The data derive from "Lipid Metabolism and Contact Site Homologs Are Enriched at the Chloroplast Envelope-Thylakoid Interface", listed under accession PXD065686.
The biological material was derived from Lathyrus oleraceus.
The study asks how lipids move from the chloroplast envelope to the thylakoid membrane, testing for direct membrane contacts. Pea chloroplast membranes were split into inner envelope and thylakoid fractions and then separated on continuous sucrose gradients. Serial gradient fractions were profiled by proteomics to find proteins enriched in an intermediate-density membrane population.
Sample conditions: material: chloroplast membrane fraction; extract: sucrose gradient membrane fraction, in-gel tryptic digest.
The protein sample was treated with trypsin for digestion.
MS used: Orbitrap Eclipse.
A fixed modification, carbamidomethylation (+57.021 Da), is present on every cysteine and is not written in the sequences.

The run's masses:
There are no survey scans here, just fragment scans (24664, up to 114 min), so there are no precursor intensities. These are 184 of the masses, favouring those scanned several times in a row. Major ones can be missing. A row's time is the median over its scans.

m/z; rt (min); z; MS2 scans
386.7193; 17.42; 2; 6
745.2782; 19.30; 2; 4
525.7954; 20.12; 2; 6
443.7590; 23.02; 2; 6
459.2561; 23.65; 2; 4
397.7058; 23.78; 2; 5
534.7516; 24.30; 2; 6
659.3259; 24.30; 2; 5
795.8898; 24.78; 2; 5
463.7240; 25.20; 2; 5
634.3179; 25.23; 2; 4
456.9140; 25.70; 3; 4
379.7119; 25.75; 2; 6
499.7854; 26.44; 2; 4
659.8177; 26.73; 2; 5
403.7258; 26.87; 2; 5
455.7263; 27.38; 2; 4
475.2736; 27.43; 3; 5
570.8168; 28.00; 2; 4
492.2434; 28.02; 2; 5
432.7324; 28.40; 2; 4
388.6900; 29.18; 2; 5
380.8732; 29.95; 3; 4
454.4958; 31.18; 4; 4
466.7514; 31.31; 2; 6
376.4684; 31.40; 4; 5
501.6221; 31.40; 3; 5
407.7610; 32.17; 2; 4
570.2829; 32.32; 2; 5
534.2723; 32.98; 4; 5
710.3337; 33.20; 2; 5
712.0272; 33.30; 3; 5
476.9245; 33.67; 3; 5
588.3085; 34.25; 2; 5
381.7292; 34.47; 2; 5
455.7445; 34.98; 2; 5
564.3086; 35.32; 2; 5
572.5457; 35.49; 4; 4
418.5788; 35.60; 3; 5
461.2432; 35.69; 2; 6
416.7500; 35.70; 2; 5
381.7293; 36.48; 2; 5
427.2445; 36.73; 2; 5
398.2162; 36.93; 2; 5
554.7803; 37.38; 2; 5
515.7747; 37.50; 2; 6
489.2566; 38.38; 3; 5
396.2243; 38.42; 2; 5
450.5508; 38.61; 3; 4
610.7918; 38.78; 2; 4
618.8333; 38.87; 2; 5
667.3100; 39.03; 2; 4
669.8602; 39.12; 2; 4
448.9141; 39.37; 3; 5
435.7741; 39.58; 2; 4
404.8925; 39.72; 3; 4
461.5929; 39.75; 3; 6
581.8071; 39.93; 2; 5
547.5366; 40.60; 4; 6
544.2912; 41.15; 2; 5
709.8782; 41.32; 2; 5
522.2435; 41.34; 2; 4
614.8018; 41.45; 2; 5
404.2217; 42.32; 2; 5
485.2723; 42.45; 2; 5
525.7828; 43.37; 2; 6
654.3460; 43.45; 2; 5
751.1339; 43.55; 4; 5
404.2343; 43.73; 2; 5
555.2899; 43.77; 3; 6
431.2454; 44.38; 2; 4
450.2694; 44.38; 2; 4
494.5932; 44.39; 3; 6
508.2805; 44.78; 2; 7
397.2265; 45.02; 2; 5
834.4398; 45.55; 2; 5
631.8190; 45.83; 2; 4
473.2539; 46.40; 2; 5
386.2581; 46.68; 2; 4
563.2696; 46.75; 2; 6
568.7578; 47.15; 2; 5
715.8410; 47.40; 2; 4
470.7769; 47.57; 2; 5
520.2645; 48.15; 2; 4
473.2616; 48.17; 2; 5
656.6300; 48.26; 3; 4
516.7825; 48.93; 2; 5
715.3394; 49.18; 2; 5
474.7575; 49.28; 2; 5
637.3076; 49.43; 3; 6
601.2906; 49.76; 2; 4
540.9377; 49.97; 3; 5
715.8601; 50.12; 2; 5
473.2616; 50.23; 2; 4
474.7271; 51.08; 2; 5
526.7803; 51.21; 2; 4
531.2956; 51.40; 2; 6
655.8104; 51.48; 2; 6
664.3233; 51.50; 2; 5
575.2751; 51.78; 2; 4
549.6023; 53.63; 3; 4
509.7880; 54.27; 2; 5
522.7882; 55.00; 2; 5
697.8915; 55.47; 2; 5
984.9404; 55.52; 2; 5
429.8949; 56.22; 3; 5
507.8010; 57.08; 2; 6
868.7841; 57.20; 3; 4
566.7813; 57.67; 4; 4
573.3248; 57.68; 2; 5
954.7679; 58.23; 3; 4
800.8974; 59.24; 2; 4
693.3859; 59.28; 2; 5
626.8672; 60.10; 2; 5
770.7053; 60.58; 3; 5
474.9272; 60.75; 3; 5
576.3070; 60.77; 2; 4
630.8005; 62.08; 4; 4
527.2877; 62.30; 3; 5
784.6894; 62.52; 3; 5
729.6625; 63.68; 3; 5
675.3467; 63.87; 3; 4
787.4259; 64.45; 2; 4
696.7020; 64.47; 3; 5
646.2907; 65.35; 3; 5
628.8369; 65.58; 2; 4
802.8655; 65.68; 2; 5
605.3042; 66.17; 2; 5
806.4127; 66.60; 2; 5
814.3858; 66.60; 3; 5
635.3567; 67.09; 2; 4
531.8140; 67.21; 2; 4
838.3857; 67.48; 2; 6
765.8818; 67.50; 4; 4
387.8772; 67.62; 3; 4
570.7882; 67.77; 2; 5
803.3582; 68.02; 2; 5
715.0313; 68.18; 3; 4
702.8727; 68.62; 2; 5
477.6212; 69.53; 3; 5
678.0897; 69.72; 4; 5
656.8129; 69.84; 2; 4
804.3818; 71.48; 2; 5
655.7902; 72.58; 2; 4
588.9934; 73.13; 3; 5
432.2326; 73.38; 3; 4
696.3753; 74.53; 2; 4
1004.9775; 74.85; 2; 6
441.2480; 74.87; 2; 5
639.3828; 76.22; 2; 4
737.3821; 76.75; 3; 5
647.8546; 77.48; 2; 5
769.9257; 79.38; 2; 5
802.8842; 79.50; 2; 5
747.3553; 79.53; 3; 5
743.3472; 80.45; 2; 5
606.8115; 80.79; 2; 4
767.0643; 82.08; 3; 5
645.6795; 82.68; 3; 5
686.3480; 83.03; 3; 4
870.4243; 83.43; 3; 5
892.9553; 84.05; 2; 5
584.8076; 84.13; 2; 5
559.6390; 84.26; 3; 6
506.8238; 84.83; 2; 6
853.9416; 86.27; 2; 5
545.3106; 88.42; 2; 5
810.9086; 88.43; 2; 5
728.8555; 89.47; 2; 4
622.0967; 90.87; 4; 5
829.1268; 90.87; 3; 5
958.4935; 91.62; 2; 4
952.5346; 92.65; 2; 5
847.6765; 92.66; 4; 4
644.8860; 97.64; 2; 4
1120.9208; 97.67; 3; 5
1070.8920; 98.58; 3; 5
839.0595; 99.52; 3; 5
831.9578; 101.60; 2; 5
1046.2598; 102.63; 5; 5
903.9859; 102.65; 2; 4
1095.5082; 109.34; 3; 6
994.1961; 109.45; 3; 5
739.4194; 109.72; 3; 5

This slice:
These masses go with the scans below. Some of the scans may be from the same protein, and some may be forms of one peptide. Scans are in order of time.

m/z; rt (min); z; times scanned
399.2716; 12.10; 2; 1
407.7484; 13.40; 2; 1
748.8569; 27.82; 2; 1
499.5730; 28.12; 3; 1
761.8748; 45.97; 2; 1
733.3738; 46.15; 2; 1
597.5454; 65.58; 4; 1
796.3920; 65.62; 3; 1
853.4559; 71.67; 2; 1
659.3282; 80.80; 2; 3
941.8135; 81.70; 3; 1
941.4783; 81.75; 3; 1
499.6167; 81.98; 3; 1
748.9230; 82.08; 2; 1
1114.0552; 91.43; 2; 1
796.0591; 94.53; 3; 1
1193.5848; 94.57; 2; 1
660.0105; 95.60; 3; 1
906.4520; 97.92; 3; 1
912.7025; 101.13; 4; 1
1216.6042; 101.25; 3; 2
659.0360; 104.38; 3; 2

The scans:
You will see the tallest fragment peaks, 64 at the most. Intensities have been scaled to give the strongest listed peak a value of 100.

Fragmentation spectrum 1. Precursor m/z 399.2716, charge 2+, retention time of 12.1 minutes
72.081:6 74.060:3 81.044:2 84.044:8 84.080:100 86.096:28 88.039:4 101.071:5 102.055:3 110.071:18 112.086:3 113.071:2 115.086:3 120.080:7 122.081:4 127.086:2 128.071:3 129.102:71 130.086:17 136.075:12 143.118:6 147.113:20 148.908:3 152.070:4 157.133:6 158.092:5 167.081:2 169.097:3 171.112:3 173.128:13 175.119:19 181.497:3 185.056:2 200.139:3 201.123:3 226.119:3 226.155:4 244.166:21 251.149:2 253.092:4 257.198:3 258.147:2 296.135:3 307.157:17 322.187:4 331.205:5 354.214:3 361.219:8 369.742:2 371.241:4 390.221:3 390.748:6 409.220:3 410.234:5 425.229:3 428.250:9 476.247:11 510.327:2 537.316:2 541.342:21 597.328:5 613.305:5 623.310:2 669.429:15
Likeliest peptide: KKGIPVR
ID confidence: very low
Runners-up: none
Ion assignments: 72.081 [Imm-V]; 84.080 [Imm-K-NH3]; 86.096 [Imm-L/I]; 112.086 [Imm-R-NH3]; 158.092 [y(1)-NH3]; 175.119 [y(1)]; 257.198 [b(2)]; 354.214 [y(3)-NH3]; 371.241 [y(3)]; 541.342 [y(5)]; 669.429 [y(6)]

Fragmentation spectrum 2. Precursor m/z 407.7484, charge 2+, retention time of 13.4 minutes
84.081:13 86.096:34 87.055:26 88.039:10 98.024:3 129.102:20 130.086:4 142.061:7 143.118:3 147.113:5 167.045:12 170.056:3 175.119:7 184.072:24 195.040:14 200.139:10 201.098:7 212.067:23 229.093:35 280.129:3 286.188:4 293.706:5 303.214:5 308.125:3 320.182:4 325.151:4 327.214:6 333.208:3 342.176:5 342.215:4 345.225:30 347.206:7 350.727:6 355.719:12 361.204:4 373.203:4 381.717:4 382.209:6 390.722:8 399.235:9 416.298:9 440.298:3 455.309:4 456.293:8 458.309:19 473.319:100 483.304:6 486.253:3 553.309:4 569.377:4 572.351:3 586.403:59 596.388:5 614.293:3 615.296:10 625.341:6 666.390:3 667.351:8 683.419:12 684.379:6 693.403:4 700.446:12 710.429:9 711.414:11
Likeliest peptide: NNLGLRK
ID confidence: high
Runners-up: none
Ion assignments: 84.081 [Imm-K-NH3]; 86.096 [Imm-L/I]; 87.055 [a(1)]; 129.102 [y(1)-H2O]; 130.086 [y(1)-NH3]; 147.113 [y(1)]; 201.098 [a(2)]; 212.067 [b(2)-NH3]; 229.093 [b(2)]; 286.188 [y(2)-NH3]; 293.706 [y(5)²⁺]; 303.214 [y(2)]; 325.151 [b(3)-NH3]; 327.214 [GLR internal]; 342.176 [b(3)]; 342.215 [y(6)-NH3²⁺]; 350.727 [y(6)²⁺]; 399.235 [p-NH3²⁺]; 416.298 [y(3)]; 440.298 [LGLR internal]; 455.309 [y(4)-H2O]; 456.293 [y(4)-NH3]; 473.319 [y(4)]; 569.377 [y(5)-NH3]; 586.403 [y(5)]; 683.419 [y(6)-NH3]; 700.446 [y(6)]

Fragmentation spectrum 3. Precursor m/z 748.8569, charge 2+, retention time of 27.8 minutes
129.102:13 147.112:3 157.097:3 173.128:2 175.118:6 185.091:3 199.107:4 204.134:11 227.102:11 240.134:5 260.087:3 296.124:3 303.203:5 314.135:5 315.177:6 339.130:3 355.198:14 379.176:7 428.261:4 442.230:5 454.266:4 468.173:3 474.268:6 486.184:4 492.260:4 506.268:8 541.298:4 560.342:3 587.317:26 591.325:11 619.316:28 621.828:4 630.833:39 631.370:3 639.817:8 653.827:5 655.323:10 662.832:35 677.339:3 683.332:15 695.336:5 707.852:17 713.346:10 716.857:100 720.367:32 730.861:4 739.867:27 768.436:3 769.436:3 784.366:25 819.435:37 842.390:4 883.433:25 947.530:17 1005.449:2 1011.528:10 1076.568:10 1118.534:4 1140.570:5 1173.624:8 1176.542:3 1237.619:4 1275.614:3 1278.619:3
Likeliest peptide: GDSPEKVEYIGM[Oxidation]R
ID confidence: high
Runners-up: none
Ion assignments: 175.118 [y(1)]; 260.087 [b(3)]; 296.124 [SPE-H2O internal]; 314.135 [SPE internal]; 315.177 [y(3)-CH4SO]; 339.130 [b(4)-H2O]; 355.198 [PEK internal]; 379.176 [y(3)]; 428.261 [y(4)-CH4SO]; 442.230 [SPEK internal]; 454.266 [PEKV internal]; 468.173 [b(5)-H2O]; 474.268 [y(8)-CH4SO²⁺]; 486.184 [b(5)]; 492.260 [y(4)]; 506.268 [y(8)²⁺]; 587.317 [y(10)-CH4SO²⁺]; 591.325 [y(5)-CH4SO]; 619.316 [y(10)²⁺]; 630.833 [y(11)-CH4SO²⁺]; 653.827 [y(11)-H2O²⁺]; 655.323 [y(5)]; 662.832 [y(11)²⁺]; 695.336 [b(7)-H2O]; 713.346 [b(7)]; 716.857 [p-CH4SO²⁺]; 720.367 [y(6)-CH4SO]; 784.366 [y(6)]; 819.435 [y(7)-CH4SO]; 842.390 [b(8)]; 883.433 [y(7)]; 947.530 [y(8)-CH4SO]; 1005.449 [b(9)]; 1011.528 [y(8)]; 1076.568 [y(9)-CH4SO]; 1118.534 [b(10)]; 1140.570 [y(9)]; 1173.624 [y(10)-CH4SO]; 1237.619 [y(10)]

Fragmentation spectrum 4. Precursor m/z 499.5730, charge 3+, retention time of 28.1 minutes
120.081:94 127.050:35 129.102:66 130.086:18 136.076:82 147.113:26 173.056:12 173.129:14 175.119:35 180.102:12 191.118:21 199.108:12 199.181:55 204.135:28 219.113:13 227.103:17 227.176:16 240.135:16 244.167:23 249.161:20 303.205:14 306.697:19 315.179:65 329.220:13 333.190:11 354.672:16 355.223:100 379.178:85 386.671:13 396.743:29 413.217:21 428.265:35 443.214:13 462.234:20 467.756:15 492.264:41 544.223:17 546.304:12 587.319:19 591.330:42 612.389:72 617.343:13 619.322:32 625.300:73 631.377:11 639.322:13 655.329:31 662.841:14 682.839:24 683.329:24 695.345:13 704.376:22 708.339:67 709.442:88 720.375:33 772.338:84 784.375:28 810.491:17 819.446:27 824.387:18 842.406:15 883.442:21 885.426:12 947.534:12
The same neutral mass as scan 3, at another charge and at about the same time. Shared peaks include that scan's y(1), y(3), y(4), y(5), y(6), y(7), y(10)²⁺ and y(11)²⁺.
Likeliest peptide: GDSPEKVEYIGM[Oxidation]R
ID confidence: high
Runners-up: none
Ion assignments: 136.076 [Imm-Y]; 173.056 [b(2)]; 175.119 [y(1)]; 315.179 [y(3)-CH4SO]; 379.178 [y(3)]; 413.217 [y(10)³⁺]; 428.265 [y(4)-CH4SO]; 492.264 [y(4)]; 587.319 [y(10)-CH4SO²⁺]; 591.330 [y(5)-CH4SO]; 619.322 [y(10)²⁺]; 655.329 [y(5)]; 662.841 [y(11)²⁺]; 695.345 [b(7)-H2O]; 720.375 [y(6)-CH4SO]; 784.375 [y(6)]; 819.446 [y(7)-CH4SO]; 824.387 [b(8)-H2O]; 842.406 [b(8)]; 883.442 [y(7)]; 947.534 [y(8)-CH4SO]

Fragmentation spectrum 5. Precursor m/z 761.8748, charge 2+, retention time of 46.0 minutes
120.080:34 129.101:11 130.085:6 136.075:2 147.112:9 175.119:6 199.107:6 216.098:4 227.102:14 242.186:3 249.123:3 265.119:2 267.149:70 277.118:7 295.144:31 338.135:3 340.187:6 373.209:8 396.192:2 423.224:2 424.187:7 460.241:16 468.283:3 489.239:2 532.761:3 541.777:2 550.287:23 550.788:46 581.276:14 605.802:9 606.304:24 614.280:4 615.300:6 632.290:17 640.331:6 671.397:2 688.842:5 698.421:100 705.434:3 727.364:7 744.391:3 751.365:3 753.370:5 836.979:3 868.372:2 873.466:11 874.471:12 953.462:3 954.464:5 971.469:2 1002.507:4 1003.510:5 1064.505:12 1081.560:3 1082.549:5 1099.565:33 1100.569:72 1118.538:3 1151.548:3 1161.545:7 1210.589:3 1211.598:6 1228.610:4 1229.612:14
Likeliest peptide: FFEPEIKGDSPEK
ID confidence: high
Runners-up: none
Ion assignments: 120.080 [Imm-F]; 129.101 [y(1)-H2O]; 130.085 [y(1)-NH3]; 147.112 [y(1)]; 199.107 [EP-CO internal]; 227.102 [EP internal]; 242.186 [IK internal]; 249.123 [FE-CO internal]; 267.149 [a(2)]; 277.118 [FE internal]; 295.144 [b(2)]; 340.187 [PEI internal]; 373.209 [y(3)]; 396.192 [a(3)]; 424.187 [b(3)]; 460.241 [y(4)]; 468.283 [PEIK internal]; 541.777 [y(10)-NH3²⁺]; 550.287 [y(10)²⁺]; 605.802 [y(11)-H2O²⁺]; 614.280 [y(6)-H2O]; 615.300 [b(11)-H2O²⁺]; 632.290 [y(6)]; 640.331 [PEIKGD internal]; 753.370 [p-NH3²⁺]; 873.466 [y(8)]; 874.471 [y(8) M+1]; 1002.507 [y(9)]; 1003.510 [y(9) M+1]; 1081.560 [y(10)-H2O]; 1082.549 [y(10)-NH3]; 1099.565 [y(10)]; 1210.589 [y(11)-H2O]; 1228.610 [y(11)]

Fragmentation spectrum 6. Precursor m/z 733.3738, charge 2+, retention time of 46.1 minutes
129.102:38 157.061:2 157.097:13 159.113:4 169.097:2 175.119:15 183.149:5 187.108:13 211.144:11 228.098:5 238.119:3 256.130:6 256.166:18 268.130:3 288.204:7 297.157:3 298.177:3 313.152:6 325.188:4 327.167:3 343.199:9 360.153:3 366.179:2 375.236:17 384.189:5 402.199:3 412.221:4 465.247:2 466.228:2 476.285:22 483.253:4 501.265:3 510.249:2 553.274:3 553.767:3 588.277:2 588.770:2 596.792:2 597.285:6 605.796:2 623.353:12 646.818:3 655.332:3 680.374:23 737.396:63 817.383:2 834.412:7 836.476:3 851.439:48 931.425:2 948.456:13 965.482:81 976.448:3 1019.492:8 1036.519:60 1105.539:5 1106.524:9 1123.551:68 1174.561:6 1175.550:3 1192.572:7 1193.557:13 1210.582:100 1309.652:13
Likeliest peptide: GVVSSANNGGFTSIR
ID confidence: high
Runners-up: none
Ion assignments: 129.102 [a(2)]; 157.097 [b(2)]; 159.113 [VS-CO internal]; 169.097 [VS-H2O internal]; 175.119 [y(1)]; 187.108 [VS internal]; 256.166 [b(3)]; 288.204 [y(2)]; 325.188 [b(4)-H2O]; 343.199 [b(4)]; 360.153 [SSAN internal]; 375.236 [y(3)]; 412.221 [b(5)-H2O]; 476.285 [y(4)]; 501.265 [b(6)]; 510.249 [y(10)-NH3²⁺]; 553.274 [y(11)-H2O²⁺]; 553.767 [y(11)-NH3²⁺]; 596.792 [y(12)-H2O²⁺]; 597.285 [y(12)-NH3²⁺]; 605.796 [y(12)²⁺]; 623.353 [y(5)]; 646.818 [y(13)-NH3²⁺]; 655.332 [y(13)²⁺]; 680.374 [y(6)]; 737.396 [y(7)]; 834.412 [y(8)-NH3]; 851.439 [y(8)]; 948.456 [y(9)-NH3]; 965.482 [y(9)]; 1019.492 [y(10)-NH3]; 1036.519 [y(10)]; 1105.539 [y(11)-H2O]; 1106.524 [y(11)-NH3]; 1123.551 [y(11)]; 1192.572 [y(12)-H2O]; 1193.557 [y(12)-NH3]; 1210.582 [y(12)]; 1309.652 [y(13)]

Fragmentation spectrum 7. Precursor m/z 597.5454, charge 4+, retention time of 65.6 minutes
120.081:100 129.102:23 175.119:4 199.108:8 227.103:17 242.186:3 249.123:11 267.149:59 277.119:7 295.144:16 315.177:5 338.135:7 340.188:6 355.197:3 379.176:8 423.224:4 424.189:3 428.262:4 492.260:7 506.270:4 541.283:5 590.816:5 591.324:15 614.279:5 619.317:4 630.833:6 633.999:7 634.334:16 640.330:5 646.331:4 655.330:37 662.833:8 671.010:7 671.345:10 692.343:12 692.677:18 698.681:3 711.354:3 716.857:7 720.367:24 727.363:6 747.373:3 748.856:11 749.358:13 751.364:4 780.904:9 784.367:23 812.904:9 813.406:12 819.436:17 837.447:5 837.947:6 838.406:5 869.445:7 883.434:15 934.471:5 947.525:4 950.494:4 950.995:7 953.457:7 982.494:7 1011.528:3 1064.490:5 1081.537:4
Compared with scan 3, this peptide measures about 890.45 Da heavier. Shared peaks include scan 3's y(4), y(5), y(6), y(7), y(8), y(8)²⁺, y(10)²⁺ and y(11)²⁺.
Likeliest peptide: FFEPEIKGDSPEKVEYIGM[Oxidation]R
ID confidence: high
Runners-up: none
Ion assignments: 120.081 [Imm-F]; 175.119 [y(1)]; 199.108 [EP-CO internal]; 227.103 [EP internal]; 242.186 [IK internal]; 249.123 [FE-CO internal]; 267.149 [a(2)]; 277.119 [FE internal]; 295.144 [b(2)]; 315.177 [y(3)-CH4SO]; 340.188 [PEI internal]; 355.197 [PEK internal]; 379.176 [y(3)]; 424.189 [b(3)]; 428.262 [y(4)-CH4SO]; 492.260 [y(4)]; 506.270 [y(8)²⁺]; 591.324 [y(5)-CH4SO]; 619.317 [y(10)²⁺]; 630.833 [y(11)-CH4SO²⁺]; 640.330 [PEIKGD internal]; 655.330 [y(5)]; 662.833 [y(11)²⁺]; 716.857 [y(13)-CH4SO²⁺]; 720.367 [y(6)-CH4SO]; 747.373 [y(19)³⁺]; 748.856 [y(13)²⁺]; 749.358 [y(13)²⁺ M+1]; 780.904 [y(14)-CH4SO²⁺]; 784.367 [y(6)]; 812.904 [y(14)²⁺]; 813.406 [y(14)²⁺ M+1]; 819.436 [y(7)-CH4SO]; 837.447 [y(15)-CH4SO²⁺]; 837.947 [y(15)-CH4SO²⁺ M+1]; 869.445 [y(15)²⁺]; 883.434 [y(7)]; 950.494 [y(17)-CH4SO²⁺]; 950.995 [y(17)-CH4SO²⁺ M+1]; 982.494 [y(17)²⁺]; 1011.528 [y(8)]

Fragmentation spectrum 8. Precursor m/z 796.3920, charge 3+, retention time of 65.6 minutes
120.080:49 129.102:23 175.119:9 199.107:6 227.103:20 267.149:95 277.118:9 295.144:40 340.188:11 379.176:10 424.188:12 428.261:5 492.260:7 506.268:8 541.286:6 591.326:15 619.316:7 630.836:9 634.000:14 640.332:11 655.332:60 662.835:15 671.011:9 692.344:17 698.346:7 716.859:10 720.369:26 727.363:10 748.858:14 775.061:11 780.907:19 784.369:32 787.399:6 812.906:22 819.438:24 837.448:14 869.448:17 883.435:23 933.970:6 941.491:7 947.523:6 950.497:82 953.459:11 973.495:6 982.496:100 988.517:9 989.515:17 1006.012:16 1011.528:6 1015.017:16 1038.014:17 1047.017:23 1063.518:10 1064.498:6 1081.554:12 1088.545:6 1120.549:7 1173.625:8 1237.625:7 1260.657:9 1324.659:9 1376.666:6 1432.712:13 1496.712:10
The same neutral mass as scan 7, at another charge and at about the same time. Recurring here: that scan's y(8), y(8)²⁺, y(10)²⁺, y(11)²⁺, y(13)²⁺, y(14)²⁺, y(15)²⁺ and y(17)²⁺.
Likeliest peptide: FFEPEIKGDSPEKVEYIGM[Oxidation]R
ID confidence: high
Runners-up: none
Ion assignments: 120.080 [Imm-F]; 175.119 [y(1)]; 199.107 [EP-CO internal]; 227.103 [EP internal]; 267.149 [a(2)]; 277.118 [FE internal]; 295.144 [b(2)]; 340.188 [PEI internal]; 379.176 [y(3)]; 424.188 [b(3)]; 428.261 [y(4)-CH4SO]; 492.260 [y(4)]; 506.268 [y(8)²⁺]; 591.326 [y(5)-CH4SO]; 619.316 [y(10)²⁺]; 630.836 [y(11)-CH4SO²⁺]; 640.332 [PEIKGD internal]; 655.332 [y(5)]; 662.835 [y(11)²⁺]; 698.346 [y(18)³⁺]; 716.859 [y(13)-CH4SO²⁺]; 720.369 [y(6)-CH4SO]; 748.858 [y(13)²⁺]; 775.061 [p-CH4SO³⁺]; 780.907 [y(14)-CH4SO²⁺]; 784.369 [y(6)]; 812.906 [y(14)²⁺]; 819.438 [y(7)-CH4SO]; 837.448 [y(15)-CH4SO²⁺]; 869.448 [y(15)²⁺]; 883.435 [y(7)]; 933.970 [y(16)²⁺]; 950.497 [y(17)-CH4SO²⁺]; 973.495 [y(17)-H2O²⁺]; 982.496 [y(17)²⁺]; 1011.528 [y(8)]; 1015.017 [y(18)-CH4SO²⁺]; 1038.014 [y(18)-H2O²⁺]; 1047.017 [y(18)²⁺]; 1063.518 [b(9)]; 1088.545 [y(19)-CH4SO²⁺]; 1120.549 [y(19)²⁺]; 1173.625 [y(10)-CH4SO]; 1237.625 [y(10)]; 1260.657 [y(11)-CH4SO]; 1324.659 [y(11)]; 1432.712 [y(13)-CH4SO]; 1496.712 [y(13)]

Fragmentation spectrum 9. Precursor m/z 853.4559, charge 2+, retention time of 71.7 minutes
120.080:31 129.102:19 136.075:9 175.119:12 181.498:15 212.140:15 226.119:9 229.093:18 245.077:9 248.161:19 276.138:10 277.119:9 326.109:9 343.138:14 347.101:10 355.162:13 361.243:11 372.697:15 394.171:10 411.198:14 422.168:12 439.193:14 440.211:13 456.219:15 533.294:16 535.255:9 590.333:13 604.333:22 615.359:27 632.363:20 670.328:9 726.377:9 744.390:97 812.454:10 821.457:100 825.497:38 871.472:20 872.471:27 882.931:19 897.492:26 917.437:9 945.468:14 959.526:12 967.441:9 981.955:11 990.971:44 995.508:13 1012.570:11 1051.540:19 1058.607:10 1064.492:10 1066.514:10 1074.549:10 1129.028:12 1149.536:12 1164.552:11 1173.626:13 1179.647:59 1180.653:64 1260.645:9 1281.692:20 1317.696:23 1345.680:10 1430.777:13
Likeliest peptide: KM[Oxidation]LGSDVDLVVGDITK
ID confidence: fairly high
Runners-up: none
Ion assignments: 129.102 [y(1)-H2O]; 212.140 [b(2)-CH4SO]; 248.161 [y(2)]; 276.138 [b(2)]; 361.243 [y(3)]; 533.294 [y(5)]; 632.363 [y(6)]; 821.457 [p-CH4SO²⁺]; 959.526 [y(9)]; 1058.607 [y(10)]; 1074.549 [b(10)]; 1173.626 [b(11)]; 1260.645 [y(12)]; 1317.696 [y(13)]; 1345.680 [b(13)]; 1430.777 [y(14)]

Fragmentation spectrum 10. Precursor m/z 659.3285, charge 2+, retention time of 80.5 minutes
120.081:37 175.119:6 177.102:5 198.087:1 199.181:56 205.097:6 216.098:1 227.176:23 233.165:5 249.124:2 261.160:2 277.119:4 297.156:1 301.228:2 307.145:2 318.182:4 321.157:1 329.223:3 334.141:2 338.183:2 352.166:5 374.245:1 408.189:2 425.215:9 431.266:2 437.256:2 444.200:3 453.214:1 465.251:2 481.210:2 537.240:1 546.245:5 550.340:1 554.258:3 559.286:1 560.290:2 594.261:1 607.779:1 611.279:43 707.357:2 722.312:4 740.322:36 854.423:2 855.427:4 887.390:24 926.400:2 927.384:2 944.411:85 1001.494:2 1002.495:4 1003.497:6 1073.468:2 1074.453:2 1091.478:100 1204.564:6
Likeliest peptide: LLFGFEGESYR
ID confidence: high
Runners-up: none
Ion assignments: 120.081 [Imm-F]; 175.119 [y(1)]; 177.102 [FG-CO internal]; 199.181 [a(2)]; 205.097 [FG internal]; 227.176 [b(2)]; 233.165 [LF-CO internal]; 249.124 [FE-CO internal]; 261.160 [LF internal]; 277.119 [FE internal]; 318.182 [LFG internal]; 321.157 [y(2)-NH3]; 334.141 [GFE internal]; 338.183 [y(2)]; 352.166 [FGF internal]; 374.245 [b(3)]; 408.189 [y(3)-NH3]; 425.215 [y(3)]; 431.266 [b(4)]; 444.200 [y(7)²⁺]; 465.251 [LFGF internal]; 481.210 [FGFE internal]; 546.245 [y(9)²⁺]; 554.258 [y(4)]; 611.279 [y(5)]; 722.312 [y(6)-H2O]; 740.322 [y(6)]; 887.390 [y(7)]; 926.400 [y(8)-H2O]; 927.384 [y(8)-NH3]; 944.411 [y(8)]; 1073.468 [y(9)-H2O]; 1074.453 [y(9)-NH3]; 1091.478 [y(9)]; 1204.564 [y(10)]

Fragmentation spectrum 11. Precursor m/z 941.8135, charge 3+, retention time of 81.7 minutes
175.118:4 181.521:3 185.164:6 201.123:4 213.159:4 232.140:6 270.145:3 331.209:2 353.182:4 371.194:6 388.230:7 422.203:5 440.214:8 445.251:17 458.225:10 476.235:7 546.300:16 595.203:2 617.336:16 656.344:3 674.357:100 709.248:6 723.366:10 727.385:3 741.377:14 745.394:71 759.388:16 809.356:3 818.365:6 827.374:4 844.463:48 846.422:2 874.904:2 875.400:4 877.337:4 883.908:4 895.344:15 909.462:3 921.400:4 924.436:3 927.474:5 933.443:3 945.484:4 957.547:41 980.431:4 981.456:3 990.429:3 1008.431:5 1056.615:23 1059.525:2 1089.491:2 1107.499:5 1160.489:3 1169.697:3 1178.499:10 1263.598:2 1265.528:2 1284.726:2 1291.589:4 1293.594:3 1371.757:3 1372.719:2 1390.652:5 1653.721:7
Likeliest peptide: LSSTSPSVSVNSM[Oxidation]GTSDIVLVAGATGGVGR with an M+1 precursor
ID confidence: high
Runners-up: none
Ion assignments: 175.118 [y(1)]; 185.164 [IV-CO internal]; 201.123 [b(2)]; 213.159 [IV internal]; 232.140 [y(2)]; 270.145 [b(3)-H2O]; 331.209 [y(3)]; 371.194 [b(4)-H2O]; 388.230 [y(4)]; 445.251 [y(5)]; 458.225 [b(5)-H2O]; 476.235 [b(5)]; 546.300 [y(6)]; 617.336 [y(7)]; 656.344 [y(8)-H2O]; 674.357 [y(8)]; 727.385 [y(9)-H2O]; 741.377 [b(8)-H2O]; 745.394 [y(9)]; 759.388 [b(8)]; 844.463 [y(10)]; 846.422 [b(9)]; 927.474 [b(10)-H2O]; 945.484 [b(10)]; 957.547 [y(11)]; 1056.615 [y(12)]; 1059.525 [b(11)]; 1169.697 [y(13)]; 1284.726 [y(14)]; 1293.594 [b(13)]; 1371.757 [y(15)]; 1653.721 [b(17)]

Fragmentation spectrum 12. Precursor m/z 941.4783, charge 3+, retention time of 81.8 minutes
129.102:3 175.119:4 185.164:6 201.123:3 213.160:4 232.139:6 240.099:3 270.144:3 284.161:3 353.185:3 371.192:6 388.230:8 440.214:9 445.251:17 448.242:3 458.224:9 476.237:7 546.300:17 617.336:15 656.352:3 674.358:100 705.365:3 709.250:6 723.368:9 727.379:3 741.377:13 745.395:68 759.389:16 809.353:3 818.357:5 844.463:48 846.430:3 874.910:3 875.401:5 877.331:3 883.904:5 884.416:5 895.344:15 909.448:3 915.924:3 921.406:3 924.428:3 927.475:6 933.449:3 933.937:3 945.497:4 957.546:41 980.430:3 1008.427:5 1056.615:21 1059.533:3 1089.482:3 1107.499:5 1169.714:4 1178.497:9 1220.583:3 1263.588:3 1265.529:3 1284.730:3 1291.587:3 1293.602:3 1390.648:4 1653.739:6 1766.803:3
Likeliest peptide: LSSTSPSVSVNSM[Oxidation]GTSDIVLVAGATGGVGR
ID confidence: high
Runners-up: none
Ion assignments: 175.119 [y(1)]; 185.164 [IV-CO internal]; 201.123 [b(2)]; 213.160 [IV internal]; 232.139 [y(2)]; 270.144 [b(3)-H2O]; 284.161 [PSV internal]; 371.192 [b(4)-H2O]; 388.230 [y(4)]; 445.251 [y(5)]; 448.242 [a(5)]; 458.224 [b(5)-H2O]; 476.237 [b(5)]; 546.300 [y(6)]; 617.336 [y(7)]; 656.352 [y(8)-H2O]; 674.358 [y(8)]; 727.379 [y(9)-H2O]; 741.377 [b(8)-H2O]; 745.395 [y(9)]; 759.389 [b(8)]; 844.463 [y(10)]; 927.475 [b(10)-H2O]; 945.497 [b(10)]; 957.546 [y(11)]; 1056.615 [y(12)]; 1059.533 [b(11)]; 1284.730 [y(14)]; 1293.602 [b(13)]; 1653.739 [b(17)]; 1766.803 [b(18)]

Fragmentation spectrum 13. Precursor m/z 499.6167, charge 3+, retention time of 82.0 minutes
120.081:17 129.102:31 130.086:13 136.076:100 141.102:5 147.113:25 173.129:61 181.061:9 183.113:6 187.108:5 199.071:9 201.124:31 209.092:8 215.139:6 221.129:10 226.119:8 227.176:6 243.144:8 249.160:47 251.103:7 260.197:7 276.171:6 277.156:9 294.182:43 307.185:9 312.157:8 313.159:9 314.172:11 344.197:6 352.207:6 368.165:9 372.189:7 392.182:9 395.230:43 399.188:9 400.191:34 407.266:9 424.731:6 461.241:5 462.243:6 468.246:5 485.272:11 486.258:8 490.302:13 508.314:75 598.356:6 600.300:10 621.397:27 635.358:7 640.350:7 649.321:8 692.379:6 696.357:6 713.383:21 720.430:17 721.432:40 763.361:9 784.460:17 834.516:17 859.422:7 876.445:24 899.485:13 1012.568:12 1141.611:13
Likeliest peptide: LNKELDYILTFK
ID confidence: high
Runners-up: none
Ion assignments: 120.081 [Imm-F]; 129.102 [y(1)-H2O]; 130.086 [y(1)-NH3]; 136.076 [Imm-Y]; 147.113 [y(1)]; 215.139 [LT internal]; 227.176 [IL internal]; 243.144 [NK internal]; 276.171 [y(2)-H2O]; 277.156 [y(2)-NH3]; 294.182 [y(2)]; 372.189 [NKE internal]; 392.182 [LDY internal]; 395.230 [y(3)]; 468.246 [b(4)-NH3]; 485.272 [b(4)]; 486.258 [KELD internal]; 490.302 [y(4)-H2O]; 508.314 [y(4)]; 598.356 [b(5)]; 621.397 [y(5)]; 635.358 [y(10)²⁺]; 692.379 [y(11)²⁺]; 696.357 [b(6)-NH3]; 713.383 [b(6)]; 784.460 [y(6)]; 859.422 [b(7)-NH3]; 876.445 [b(7)]; 899.485 [y(7)]; 1012.568 [y(8)]; 1141.611 [y(9)]

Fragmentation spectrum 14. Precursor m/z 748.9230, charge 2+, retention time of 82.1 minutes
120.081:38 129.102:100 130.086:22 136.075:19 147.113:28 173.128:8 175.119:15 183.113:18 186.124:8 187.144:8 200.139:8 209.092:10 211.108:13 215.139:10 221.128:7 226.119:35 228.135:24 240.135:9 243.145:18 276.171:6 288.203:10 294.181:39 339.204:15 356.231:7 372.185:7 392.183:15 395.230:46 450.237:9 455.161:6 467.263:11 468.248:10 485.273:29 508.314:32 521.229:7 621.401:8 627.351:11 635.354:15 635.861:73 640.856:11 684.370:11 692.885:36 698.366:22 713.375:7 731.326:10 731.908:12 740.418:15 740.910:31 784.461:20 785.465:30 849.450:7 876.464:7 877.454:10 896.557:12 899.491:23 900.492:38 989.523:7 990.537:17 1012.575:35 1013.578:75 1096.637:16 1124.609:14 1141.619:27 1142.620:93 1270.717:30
Same neutral mass as scan 13, in a different charge state and at about the same time. The peaks in common include that scan's y(3), y(4), y(5), y(6), y(7), y(8), y(9) and y(10)²⁺.
Likeliest peptide: LNKELDYILTFK
ID confidence: high
Runners-up: none
Ion assignments: 120.081 [Imm-F]; 129.102 [y(1)-H2O]; 130.086 [y(1)-NH3]; 136.075 [Imm-Y]; 147.113 [y(1)]; 200.139 [a(2)]; 211.108 [b(2)-NH3]; 228.135 [b(2)]; 276.171 [y(2)-H2O]; 294.181 [y(2)]; 339.204 [b(3)-NH3]; 356.231 [b(3)]; 392.183 [LDY internal]; 395.230 [y(3)]; 467.263 [b(4)-H2O]; 468.248 [b(4)-NH3]; 485.273 [b(4)]; 508.314 [y(4)]; 521.229 [ELDY internal]; 621.401 [y(5)]; 635.354 [y(10)²⁺]; 740.418 [p-NH3²⁺]; 784.461 [y(6)]; 899.491 [y(7)]; 989.523 [b(8)]; 1012.575 [y(8)]; 1141.619 [y(9)]

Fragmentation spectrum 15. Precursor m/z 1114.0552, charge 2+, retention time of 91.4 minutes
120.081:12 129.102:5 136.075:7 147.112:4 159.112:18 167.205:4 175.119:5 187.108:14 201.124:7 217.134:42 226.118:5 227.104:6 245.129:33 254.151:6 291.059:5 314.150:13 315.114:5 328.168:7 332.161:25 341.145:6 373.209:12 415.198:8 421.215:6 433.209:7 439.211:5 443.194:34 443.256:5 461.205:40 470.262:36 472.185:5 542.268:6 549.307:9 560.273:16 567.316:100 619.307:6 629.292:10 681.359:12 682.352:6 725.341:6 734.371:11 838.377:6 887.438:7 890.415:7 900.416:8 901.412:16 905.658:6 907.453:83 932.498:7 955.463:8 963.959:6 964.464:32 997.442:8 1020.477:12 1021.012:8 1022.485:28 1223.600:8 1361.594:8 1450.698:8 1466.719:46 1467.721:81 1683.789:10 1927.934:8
Likeliest peptide: SVIPFSEPFTVDPENPPPEK with an M+1 precursor
ID confidence: high
Runners-up: none
Ion assignments: 120.081 [Imm-F]; 129.102 [y(1)-H2O]; 147.112 [y(1)]; 159.112 [a(2)]; 187.108 [b(2)]; 201.124 [TV internal]; 217.134 [PF-CO internal]; 227.104 [EP internal]; 245.129 [PF internal]; 314.150 [PFS-H2O internal]; 332.161 [PFS internal]; 341.145 [PEN internal]; 373.209 [y(3)]; 461.205 [PFSE internal]; 470.262 [y(4)]; 549.307 [y(5)-H2O]; 560.273 [PFTVD internal]; 567.316 [y(5)]; 681.359 [y(6)]; 725.341 [y(13)-NH3²⁺]; 890.415 [y(8)-NH3]; 907.453 [y(8)]; 963.959 [y(17)²⁺]; 964.464 [y(17)²⁺ M+1]; 1022.485 [y(9)]; 1466.719 [y(13)]; 1467.721 [y(13) M+1]

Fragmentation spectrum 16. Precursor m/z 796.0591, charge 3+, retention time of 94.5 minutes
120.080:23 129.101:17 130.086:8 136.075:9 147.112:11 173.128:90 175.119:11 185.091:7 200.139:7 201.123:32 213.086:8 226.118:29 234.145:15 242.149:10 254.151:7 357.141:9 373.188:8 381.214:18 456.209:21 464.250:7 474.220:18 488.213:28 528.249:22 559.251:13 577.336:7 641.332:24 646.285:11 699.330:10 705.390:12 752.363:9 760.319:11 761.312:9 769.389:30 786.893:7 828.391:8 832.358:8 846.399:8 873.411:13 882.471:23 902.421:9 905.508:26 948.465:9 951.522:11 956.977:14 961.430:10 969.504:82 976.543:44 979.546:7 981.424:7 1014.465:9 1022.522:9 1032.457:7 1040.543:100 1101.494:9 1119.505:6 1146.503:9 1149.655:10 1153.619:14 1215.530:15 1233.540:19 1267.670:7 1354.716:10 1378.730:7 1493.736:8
Likeliest peptide: TVSDAPQFDASNIASLQLM[Oxidation]FSK
ID confidence: high
Runners-up: none
Ion assignments: 120.080 [Imm-F]; 129.101 [y(1)-H2O]; 130.086 [y(1)-NH3]; 147.112 [y(1)]; 173.128 [a(2)]; 201.123 [b(2)]; 226.118 [PQ internal]; 234.145 [y(2)]; 242.149 [LQ internal]; 373.188 [PQF internal]; 381.214 [y(3)]; 456.209 [b(5)-H2O]; 464.250 [y(4)-CH4SO]; 474.220 [b(5)]; 488.213 [PQFD internal]; 528.249 [y(4)]; 559.251 [PQFDA internal]; 577.336 [y(5)-CH4SO]; 641.332 [y(5)]; 646.285 [PQFDAS internal]; 699.330 [b(7)]; 705.390 [y(6)-CH4SO]; 752.363 [y(6)-NH3]; 769.389 [y(6)]; 828.391 [b(8)-H2O]; 846.399 [b(8)]; 882.471 [y(7)]; 905.508 [y(8)-CH4SO]; 948.465 [y(17)-NH3²⁺]; 956.977 [y(17)²⁺]; 961.430 [b(9)]; 969.504 [y(8)]; 976.543 [y(9)-CH4SO]; 1014.465 [b(10)-H2O]; 1022.522 [y(9)-H2O]; 1032.457 [b(10)]; 1040.543 [y(9)]; 1101.494 [b(11)-H2O]; 1119.505 [b(11)]; 1153.619 [y(10)]; 1215.530 [b(12)-H2O]; 1233.540 [b(12)]; 1267.670 [y(11)]; 1354.716 [y(12)]

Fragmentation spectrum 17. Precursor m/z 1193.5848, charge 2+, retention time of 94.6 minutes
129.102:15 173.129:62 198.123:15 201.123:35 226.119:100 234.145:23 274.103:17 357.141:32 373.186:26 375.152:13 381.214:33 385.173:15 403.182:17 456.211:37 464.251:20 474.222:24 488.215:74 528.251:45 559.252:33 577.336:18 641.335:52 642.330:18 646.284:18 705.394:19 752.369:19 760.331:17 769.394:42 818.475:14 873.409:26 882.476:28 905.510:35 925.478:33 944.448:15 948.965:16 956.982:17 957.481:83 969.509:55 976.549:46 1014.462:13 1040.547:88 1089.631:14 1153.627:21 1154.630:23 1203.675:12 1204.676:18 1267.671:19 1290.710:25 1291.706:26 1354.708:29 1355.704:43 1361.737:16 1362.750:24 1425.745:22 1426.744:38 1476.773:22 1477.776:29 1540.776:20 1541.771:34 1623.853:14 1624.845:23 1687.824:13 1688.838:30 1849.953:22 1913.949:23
Same neutral mass as scan 16, in a different charge state and at about the same time. Shared peaks include that scan's y(6), y(7), y(8), y(9), y(10), y(11), y(12) and y(17)²⁺.
Likeliest peptide: TVSDAPQFDASNIASLQLM[Oxidation]FSK
ID confidence: high
Runners-up: none
Ion assignments: 129.102 [y(1)-H2O]; 173.129 [a(2)]; 201.123 [b(2)]; 234.145 [y(2)]; 274.103 [SDA internal]; 373.186 [PQF internal]; 381.214 [y(3)]; 385.173 [b(4)-H2O]; 403.182 [b(4)]; 456.211 [b(5)-H2O]; 464.251 [y(4)-CH4SO]; 474.222 [b(5)]; 488.215 [PQFD internal]; 528.251 [y(4)]; 559.252 [PQFDA internal]; 577.336 [y(5)-CH4SO]; 641.335 [y(5)]; 646.284 [PQFDAS internal]; 705.394 [y(6)-CH4SO]; 752.369 [y(6)-NH3]; 769.394 [y(6)]; 818.475 [y(7)-CH4SO]; 882.476 [y(7)]; 905.510 [y(8)-CH4SO]; 956.982 [y(17)²⁺]; 969.509 [y(8)]; 976.549 [y(9)-CH4SO]; 1014.462 [b(10)-H2O]; 1040.547 [y(9)]; 1089.631 [y(10)-CH4SO]; 1153.627 [y(10)]; 1154.630 [y(10) M+1]; 1203.675 [y(11)-CH4SO]; 1204.676 [y(11)-CH4SO M+1]; 1267.671 [y(11)]; 1290.710 [y(12)-CH4SO]; 1291.706 [y(12)-CH4SO M+1]; 1354.708 [y(12)]; 1355.704 [y(12) M+1]; 1361.737 [y(13)-CH4SO]; 1362.750 [y(13)-CH4SO M+1]; 1425.745 [y(13)]; 1426.744 [y(13) M+1]; 1476.773 [y(14)-CH4SO]; 1477.776 [y(14)-CH4SO M+1]; 1540.776 [y(14)]; 1541.771 [y(14) M+1]; 1687.824 [y(15)]

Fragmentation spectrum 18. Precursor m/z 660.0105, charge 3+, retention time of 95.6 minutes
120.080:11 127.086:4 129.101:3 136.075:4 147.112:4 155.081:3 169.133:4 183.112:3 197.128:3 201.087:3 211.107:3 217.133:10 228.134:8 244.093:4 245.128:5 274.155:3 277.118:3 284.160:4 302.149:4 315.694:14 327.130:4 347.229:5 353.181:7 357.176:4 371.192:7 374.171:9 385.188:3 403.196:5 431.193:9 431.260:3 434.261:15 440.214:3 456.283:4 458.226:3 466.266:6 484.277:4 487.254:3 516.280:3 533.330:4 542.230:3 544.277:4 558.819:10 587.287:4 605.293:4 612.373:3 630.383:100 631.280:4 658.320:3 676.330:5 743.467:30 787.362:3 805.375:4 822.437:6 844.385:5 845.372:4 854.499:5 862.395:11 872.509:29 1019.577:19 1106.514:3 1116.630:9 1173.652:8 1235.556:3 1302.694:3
Likeliest peptide: LNETFAEGPFELPVSSIK
ID confidence: high
Runners-up: none
Ion assignments: 120.080 [Imm-F]; 127.086 [GP-CO internal]; 129.101 [y(1)-H2O]; 147.112 [y(1)]; 155.081 [GP internal]; 169.133 [PV-CO internal]; 197.128 [PV internal]; 201.087 [AE internal]; 211.107 [b(2)-NH3]; 217.133 [PF-CO internal]; 228.134 [b(2)]; 244.093 [NE internal]; 245.128 [PF internal]; 277.118 [FE internal]; 284.160 [PVS internal]; 302.149 [GPF internal]; 315.694 [y(6)²⁺]; 347.229 [y(3)]; 357.176 [b(3)]; 371.192 [PVSS internal]; 374.171 [PFE internal]; 431.193 [EGPF internal]; 434.261 [y(4)]; 440.214 [b(4)-H2O]; 458.226 [b(4)]; 484.277 [PVSSI internal]; 487.254 [PFEL internal]; 533.330 [y(5)]; 558.819 [y(10)²⁺]; 587.287 [b(5)-H2O]; 605.293 [b(5)]; 612.373 [y(6)-H2O]; 630.383 [y(6)]; 658.320 [b(6)-H2O]; 676.330 [b(6)]; 743.467 [y(7)]; 787.362 [b(7)-H2O]; 805.375 [b(7)]; 844.385 [b(8)-H2O]; 845.372 [b(8)-NH3]; 854.499 [y(8)-H2O]; 862.395 [b(8)]; 872.509 [y(8)]; 1019.577 [y(9)]; 1106.514 [b(10)]; 1116.630 [y(10)]; 1173.652 [y(11)]; 1235.556 [b(11)]; 1302.694 [y(12)]

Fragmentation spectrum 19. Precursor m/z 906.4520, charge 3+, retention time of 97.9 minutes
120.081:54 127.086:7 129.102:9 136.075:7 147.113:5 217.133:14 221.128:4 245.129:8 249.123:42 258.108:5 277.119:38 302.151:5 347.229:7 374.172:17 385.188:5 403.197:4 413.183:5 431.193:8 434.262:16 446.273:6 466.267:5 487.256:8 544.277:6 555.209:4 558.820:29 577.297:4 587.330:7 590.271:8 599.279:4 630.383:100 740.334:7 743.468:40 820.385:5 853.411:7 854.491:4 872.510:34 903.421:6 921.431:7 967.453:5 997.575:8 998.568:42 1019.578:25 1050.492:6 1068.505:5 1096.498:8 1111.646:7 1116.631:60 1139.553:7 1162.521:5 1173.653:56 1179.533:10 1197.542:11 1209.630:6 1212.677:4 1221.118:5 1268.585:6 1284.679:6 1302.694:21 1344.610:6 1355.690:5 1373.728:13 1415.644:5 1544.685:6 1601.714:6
Relative to scan 18, the neutral mass is about 739.32 Da heavier. Recurring here: that scan's y(6), y(7), y(8), y(9), y(10), y(10)²⁺, y(11) and y(12). Shifted by that mass: scan 18's b(2) to 967.453 (b(8) here), b(3) to 1096.498 (b(9) here), b(4) to 1197.542 (b(10) here), b(5) to 1344.610 (b(11) here), b(6) to 1415.644 (b(12) here).
Likeliest peptide: FEYDGKLNETFAEGPFELPVSSIK
ID confidence: high
Runners-up: none
Ion assignments: 120.081 [Imm-F]; 129.102 [y(1)-H2O]; 136.075 [Imm-Y]; 147.113 [y(1)]; 217.133 [PF-CO internal]; 245.129 [PF internal]; 249.123 [a(2)]; 258.108 [AEG internal]; 277.119 [b(2)]; 302.151 [GPF internal]; 347.229 [y(3)]; 374.172 [PFE internal]; 431.193 [EGPF internal]; 434.262 [y(4)]; 487.256 [PFEL internal]; 555.209 [b(4)]; 558.820 [y(10)²⁺]; 587.330 [y(11)²⁺]; 590.271 [b(10)-H2O²⁺]; 599.279 [b(10)²⁺]; 630.383 [y(6)]; 743.468 [y(7)]; 853.411 [b(7)]; 872.510 [y(8)]; 967.453 [b(8)]; 1019.578 [y(9)]; 1068.505 [a(9)]; 1096.498 [b(9)]; 1116.631 [y(10)]; 1173.653 [y(11)]; 1179.533 [b(10)-H2O]; 1197.542 [b(10)]; 1221.118 [y(22)²⁺]; 1284.679 [y(12)-H2O]; 1302.694 [y(12)]; 1344.610 [b(11)]; 1373.728 [y(13)]; 1415.644 [b(12)]; 1544.685 [b(13)]; 1601.714 [b(14)]

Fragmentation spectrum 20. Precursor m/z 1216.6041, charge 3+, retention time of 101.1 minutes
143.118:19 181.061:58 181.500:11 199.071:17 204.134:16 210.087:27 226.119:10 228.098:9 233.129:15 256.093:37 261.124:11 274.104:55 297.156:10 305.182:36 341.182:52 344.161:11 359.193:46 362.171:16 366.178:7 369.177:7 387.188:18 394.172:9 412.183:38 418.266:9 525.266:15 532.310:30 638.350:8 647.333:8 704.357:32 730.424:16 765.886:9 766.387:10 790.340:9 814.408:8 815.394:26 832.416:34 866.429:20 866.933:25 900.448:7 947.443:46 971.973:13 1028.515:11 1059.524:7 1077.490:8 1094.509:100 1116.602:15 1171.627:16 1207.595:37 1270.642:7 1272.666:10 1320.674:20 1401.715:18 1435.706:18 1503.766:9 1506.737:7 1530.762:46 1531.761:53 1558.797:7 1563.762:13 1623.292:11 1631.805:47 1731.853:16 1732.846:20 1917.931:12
Likeliest peptide: ESGIPYTIVRPCALTEEPAGADLIFDQGDNITGK
ID confidence: high
Runners-up: none
Ion assignments: 199.071 [b(2)-H2O]; 204.134 [y(2)]; 226.119 [PAG internal]; 233.129 [PY-CO internal]; 256.093 [b(3)-H2O]; 261.124 [PY internal]; 274.104 [b(3)]; 297.156 [PAGA internal]; 305.182 [y(3)]; 344.161 [PYT-H2O internal]; 359.193 [a(4)]; 362.171 [PYT internal]; 369.177 [b(4)-H2O]; 387.188 [b(4)]; 412.183 [PAGAD internal]; 418.266 [y(4)]; 525.266 [PAGADL internal]; 532.310 [y(5)]; 647.333 [y(6)]; 704.357 [y(7)]; 730.424 [PYTIVR internal]; 814.408 [y(8)-H2O]; 815.394 [y(8)-NH3]; 832.416 [y(8)]; 866.429 [y(17)²⁺]; 866.933 [y(17)²⁺ M+1]; 947.443 [y(9)]; 1077.490 [y(10)-NH3]; 1094.509 [y(10)]; 1116.602 [b(10)]; 1207.595 [y(11)]; 1320.674 [y(12)]; 1435.706 [y(13)]; 1506.737 [y(14)]; 1563.762 [y(15)]; 1731.853 [y(17)]; 1732.846 [y(17) M+1]

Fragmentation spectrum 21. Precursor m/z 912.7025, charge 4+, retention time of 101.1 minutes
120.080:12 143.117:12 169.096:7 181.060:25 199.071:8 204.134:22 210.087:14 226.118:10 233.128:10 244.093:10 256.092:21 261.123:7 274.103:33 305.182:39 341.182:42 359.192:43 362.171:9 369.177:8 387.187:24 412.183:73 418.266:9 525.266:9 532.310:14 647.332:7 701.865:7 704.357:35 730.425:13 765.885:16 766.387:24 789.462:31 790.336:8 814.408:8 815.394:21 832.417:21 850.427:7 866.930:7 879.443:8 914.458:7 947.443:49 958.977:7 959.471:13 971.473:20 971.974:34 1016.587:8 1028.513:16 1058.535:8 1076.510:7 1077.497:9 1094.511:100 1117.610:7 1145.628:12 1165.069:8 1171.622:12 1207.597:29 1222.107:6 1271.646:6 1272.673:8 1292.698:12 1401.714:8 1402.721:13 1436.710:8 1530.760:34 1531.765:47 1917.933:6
The same neutral mass as scan 20, in a different charge state and at about the same time. The peaks in common include that scan's y(4), y(5), y(6), y(7), y(8), y(9), y(10) and y(11).
Likeliest peptide: ESGIPYTIVRPCALTEEPAGADLIFDQGDNITGK
ID confidence: fairly high
Runners-up: none
Ion assignments: 120.080 [Imm-F]; 169.096 [PA internal]; 199.071 [b(2)-H2O]; 204.134 [y(2)]; 226.118 [PAG internal]; 233.128 [PY-CO internal]; 244.093 [DQ internal]; 256.092 [b(3)-H2O]; 261.123 [PY internal]; 274.103 [b(3)]; 305.182 [y(3)]; 359.192 [a(4)]; 362.171 [PYT internal]; 369.177 [b(4)-H2O]; 387.187 [b(4)]; 412.183 [PAGAD internal]; 418.266 [y(4)]; 525.266 [PAGADL internal]; 532.310 [y(5)]; 647.332 [y(6)]; 704.357 [y(7)]; 730.425 [PYTIVR internal]; 814.408 [y(8)-H2O]; 815.394 [y(8)-NH3]; 832.417 [y(8)]; 947.443 [y(9)]; 958.977 [b(17)²⁺]; 959.471 [b(17)²⁺ M+1]; 1076.510 [y(10)-H2O]; 1094.511 [y(10)]; 1207.597 [y(11)]

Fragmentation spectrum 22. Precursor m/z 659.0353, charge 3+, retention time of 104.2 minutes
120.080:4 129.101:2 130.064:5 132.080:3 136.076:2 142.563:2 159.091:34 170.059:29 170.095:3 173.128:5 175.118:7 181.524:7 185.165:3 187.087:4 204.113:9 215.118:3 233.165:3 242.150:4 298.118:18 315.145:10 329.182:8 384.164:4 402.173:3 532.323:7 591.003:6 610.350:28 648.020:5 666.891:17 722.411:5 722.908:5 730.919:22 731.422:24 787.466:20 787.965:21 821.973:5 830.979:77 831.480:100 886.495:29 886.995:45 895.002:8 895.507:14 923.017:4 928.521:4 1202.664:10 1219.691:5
Likeliest peptide: WQSIQLPFSSLRPIFR
ID confidence: high
Runners-up: none
Ion assignments: 120.080 [Imm-F]; 159.091 [Imm-W]; 175.118 [y(1)]; 242.150 [IQ internal]; 298.118 [b(2)-NH3]; 315.145 [b(2)]; 329.182 [QSI internal]; 384.164 [b(3)-H2O]; 402.173 [b(3)]; 532.323 [y(4)]; 610.350 [y(10)²⁺]; 666.891 [y(11)²⁺]; 722.411 [y(12)-NH3²⁺]; 722.908 [y(12)-NH3²⁺ M+1]; 730.919 [y(12)²⁺]; 731.422 [y(12)²⁺ M+1]; 787.466 [y(13)²⁺]; 787.965 [y(13)²⁺ M+1]; 821.973 [y(14)-H2O²⁺]; 830.979 [y(14)²⁺]; 831.480 [y(14)²⁺ M+1]; 886.495 [y(15)-NH3²⁺]; 886.995 [y(15)-NH3²⁺ M+1]; 895.002 [y(15)²⁺]; 895.507 [y(15)²⁺ M+1]; 1202.664 [y(10)-NH3]; 1219.691 [y(10)]

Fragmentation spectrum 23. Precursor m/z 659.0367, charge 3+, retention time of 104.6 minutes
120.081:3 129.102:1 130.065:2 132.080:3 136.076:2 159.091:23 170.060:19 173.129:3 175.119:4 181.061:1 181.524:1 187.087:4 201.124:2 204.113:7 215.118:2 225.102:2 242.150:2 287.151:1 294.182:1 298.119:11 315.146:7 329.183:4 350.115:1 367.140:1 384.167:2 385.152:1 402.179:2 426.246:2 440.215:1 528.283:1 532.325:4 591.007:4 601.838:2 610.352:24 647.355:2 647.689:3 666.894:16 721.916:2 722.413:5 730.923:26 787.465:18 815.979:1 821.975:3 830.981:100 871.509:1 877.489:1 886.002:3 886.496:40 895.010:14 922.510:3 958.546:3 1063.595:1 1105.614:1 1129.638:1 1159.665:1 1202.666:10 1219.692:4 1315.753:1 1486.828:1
Same precursor as scan 22 and at about the same time. The peaks in common include that scan's y(4), y(10), y(10)²⁺, y(11)²⁺, y(12)²⁺, y(13)²⁺, y(14)²⁺ and y(15)²⁺.
Likeliest peptide: WQSIQLPFSSLRPIFR
ID confidence: high
Runners-up: none
Ion assignments: 120.081 [Imm-F]; 159.091 [Imm-W]; 173.129 [SI-CO internal]; 175.119 [y(1)]; 201.124 [SI internal]; 242.150 [IQ internal]; 287.151 [a(2)]; 298.119 [b(2)-NH3]; 315.146 [b(2)]; 329.183 [QSI internal]; 384.167 [b(3)-H2O]; 385.152 [b(3)-NH3]; 402.179 [b(3)]; 532.325 [y(4)]; 601.838 [y(10)-NH3²⁺]; 610.352 [y(10)²⁺]; 666.894 [y(11)²⁺]; 721.916 [y(12)-H2O²⁺]; 722.413 [y(12)-NH3²⁺]; 730.923 [y(12)²⁺]; 787.465 [y(13)²⁺]; 821.975 [y(14)-H2O²⁺]; 830.981 [y(14)²⁺]; 871.509 [y(7)-NH3]; 886.002 [y(15)-H2O²⁺]; 886.496 [y(15)-NH3²⁺]; 895.010 [y(15)²⁺]; 958.546 [y(8)-NH3]; 1105.614 [y(9)-NH3]; 1202.666 [y(10)-NH3]; 1219.692 [y(10)]; 1315.753 [y(11)-NH3]

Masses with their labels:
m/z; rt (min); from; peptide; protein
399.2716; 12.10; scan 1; KKGIPVR (only a guess); UOS1 (Q8S4X1), if the peptide is right
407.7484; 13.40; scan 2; NNLGLRK; UOS1 (Q8S4X1)
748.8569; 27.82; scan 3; GDSPEKVEYIGM[Oxidation]R; UOS1 (Q8S4X1)
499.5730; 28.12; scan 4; GDSPEKVEYIGM[Oxidation]R; UOS1 (Q8S4X1)
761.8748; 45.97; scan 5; FFEPEIKGDSPEK; UOS1 (Q8S4X1)
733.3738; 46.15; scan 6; GVVSSANNGGFTSIR; UOS1 (Q8S4X1)
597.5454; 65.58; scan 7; FFEPEIKGDSPEKVEYIGM[Oxidation]R; UOS1 (Q8S4X1)
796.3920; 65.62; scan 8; FFEPEIKGDSPEKVEYIGM[Oxidation]R; UOS1 (Q8S4X1)
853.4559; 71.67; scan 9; KM[Oxidation]LGSDVDLVVGDITK; UOS1 (Q8S4X1)
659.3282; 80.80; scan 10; LLFGFEGESYR; UOS1 (Q8S4X1)
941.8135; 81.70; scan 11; LSSTSPSVSVNSM[Oxidation]GTSDIVLVAGATGGVGR with an M+1 precursor; UOS1 (Q8S4X1)
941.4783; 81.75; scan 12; LSSTSPSVSVNSM[Oxidation]GTSDIVLVAGATGGVGR; UOS1 (Q8S4X1)
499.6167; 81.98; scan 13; LNKELDYILTFK; UOS1 (Q8S4X1)
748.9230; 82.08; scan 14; LNKELDYILTFK; UOS1 (Q8S4X1)
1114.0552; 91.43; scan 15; SVIPFSEPFTVDPENPPPEK with an M+1 precursor; UOS1 (Q8S4X1)
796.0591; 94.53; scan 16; TVSDAPQFDASNIASLQLM[Oxidation]FSK; UOS1 (Q8S4X1)
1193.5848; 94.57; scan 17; TVSDAPQFDASNIASLQLM[Oxidation]FSK; UOS1 (Q8S4X1)
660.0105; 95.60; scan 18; LNETFAEGPFELPVSSIK; UOS1 (Q8S4X1)
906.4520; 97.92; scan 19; FEYDGKLNETFAEGPFELPVSSIK; UOS1 (Q8S4X1)
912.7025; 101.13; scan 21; ESGIPYTIVRPCALTEEPAGADLIFDQGDNITGK; UOS1 (Q8S4X1)
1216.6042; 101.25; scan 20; ESGIPYTIVRPCALTEEPAGADLIFDQGDNITGK; UOS1 (Q8S4X1)
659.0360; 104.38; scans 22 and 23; WQSIQLPFSSLRPIFR; UOS1 (Q8S4X1)

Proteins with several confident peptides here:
- Scans 2, 3, 4, 5, 6, 7, 8, 9, 10, 11, 12, 13, 14, 15, 16, 17, 18, 19, 20, 21, 22 and 23: 15 peptides of UOS1 (Q8S4X1). These scans cover residues 131-160, 185-200, 242-261, 269-275, 278-288, 326-340, 393-408, 411-456, 494-505, 514-547 and 575-594 of its 620 residues. Scan 1 may belong here too.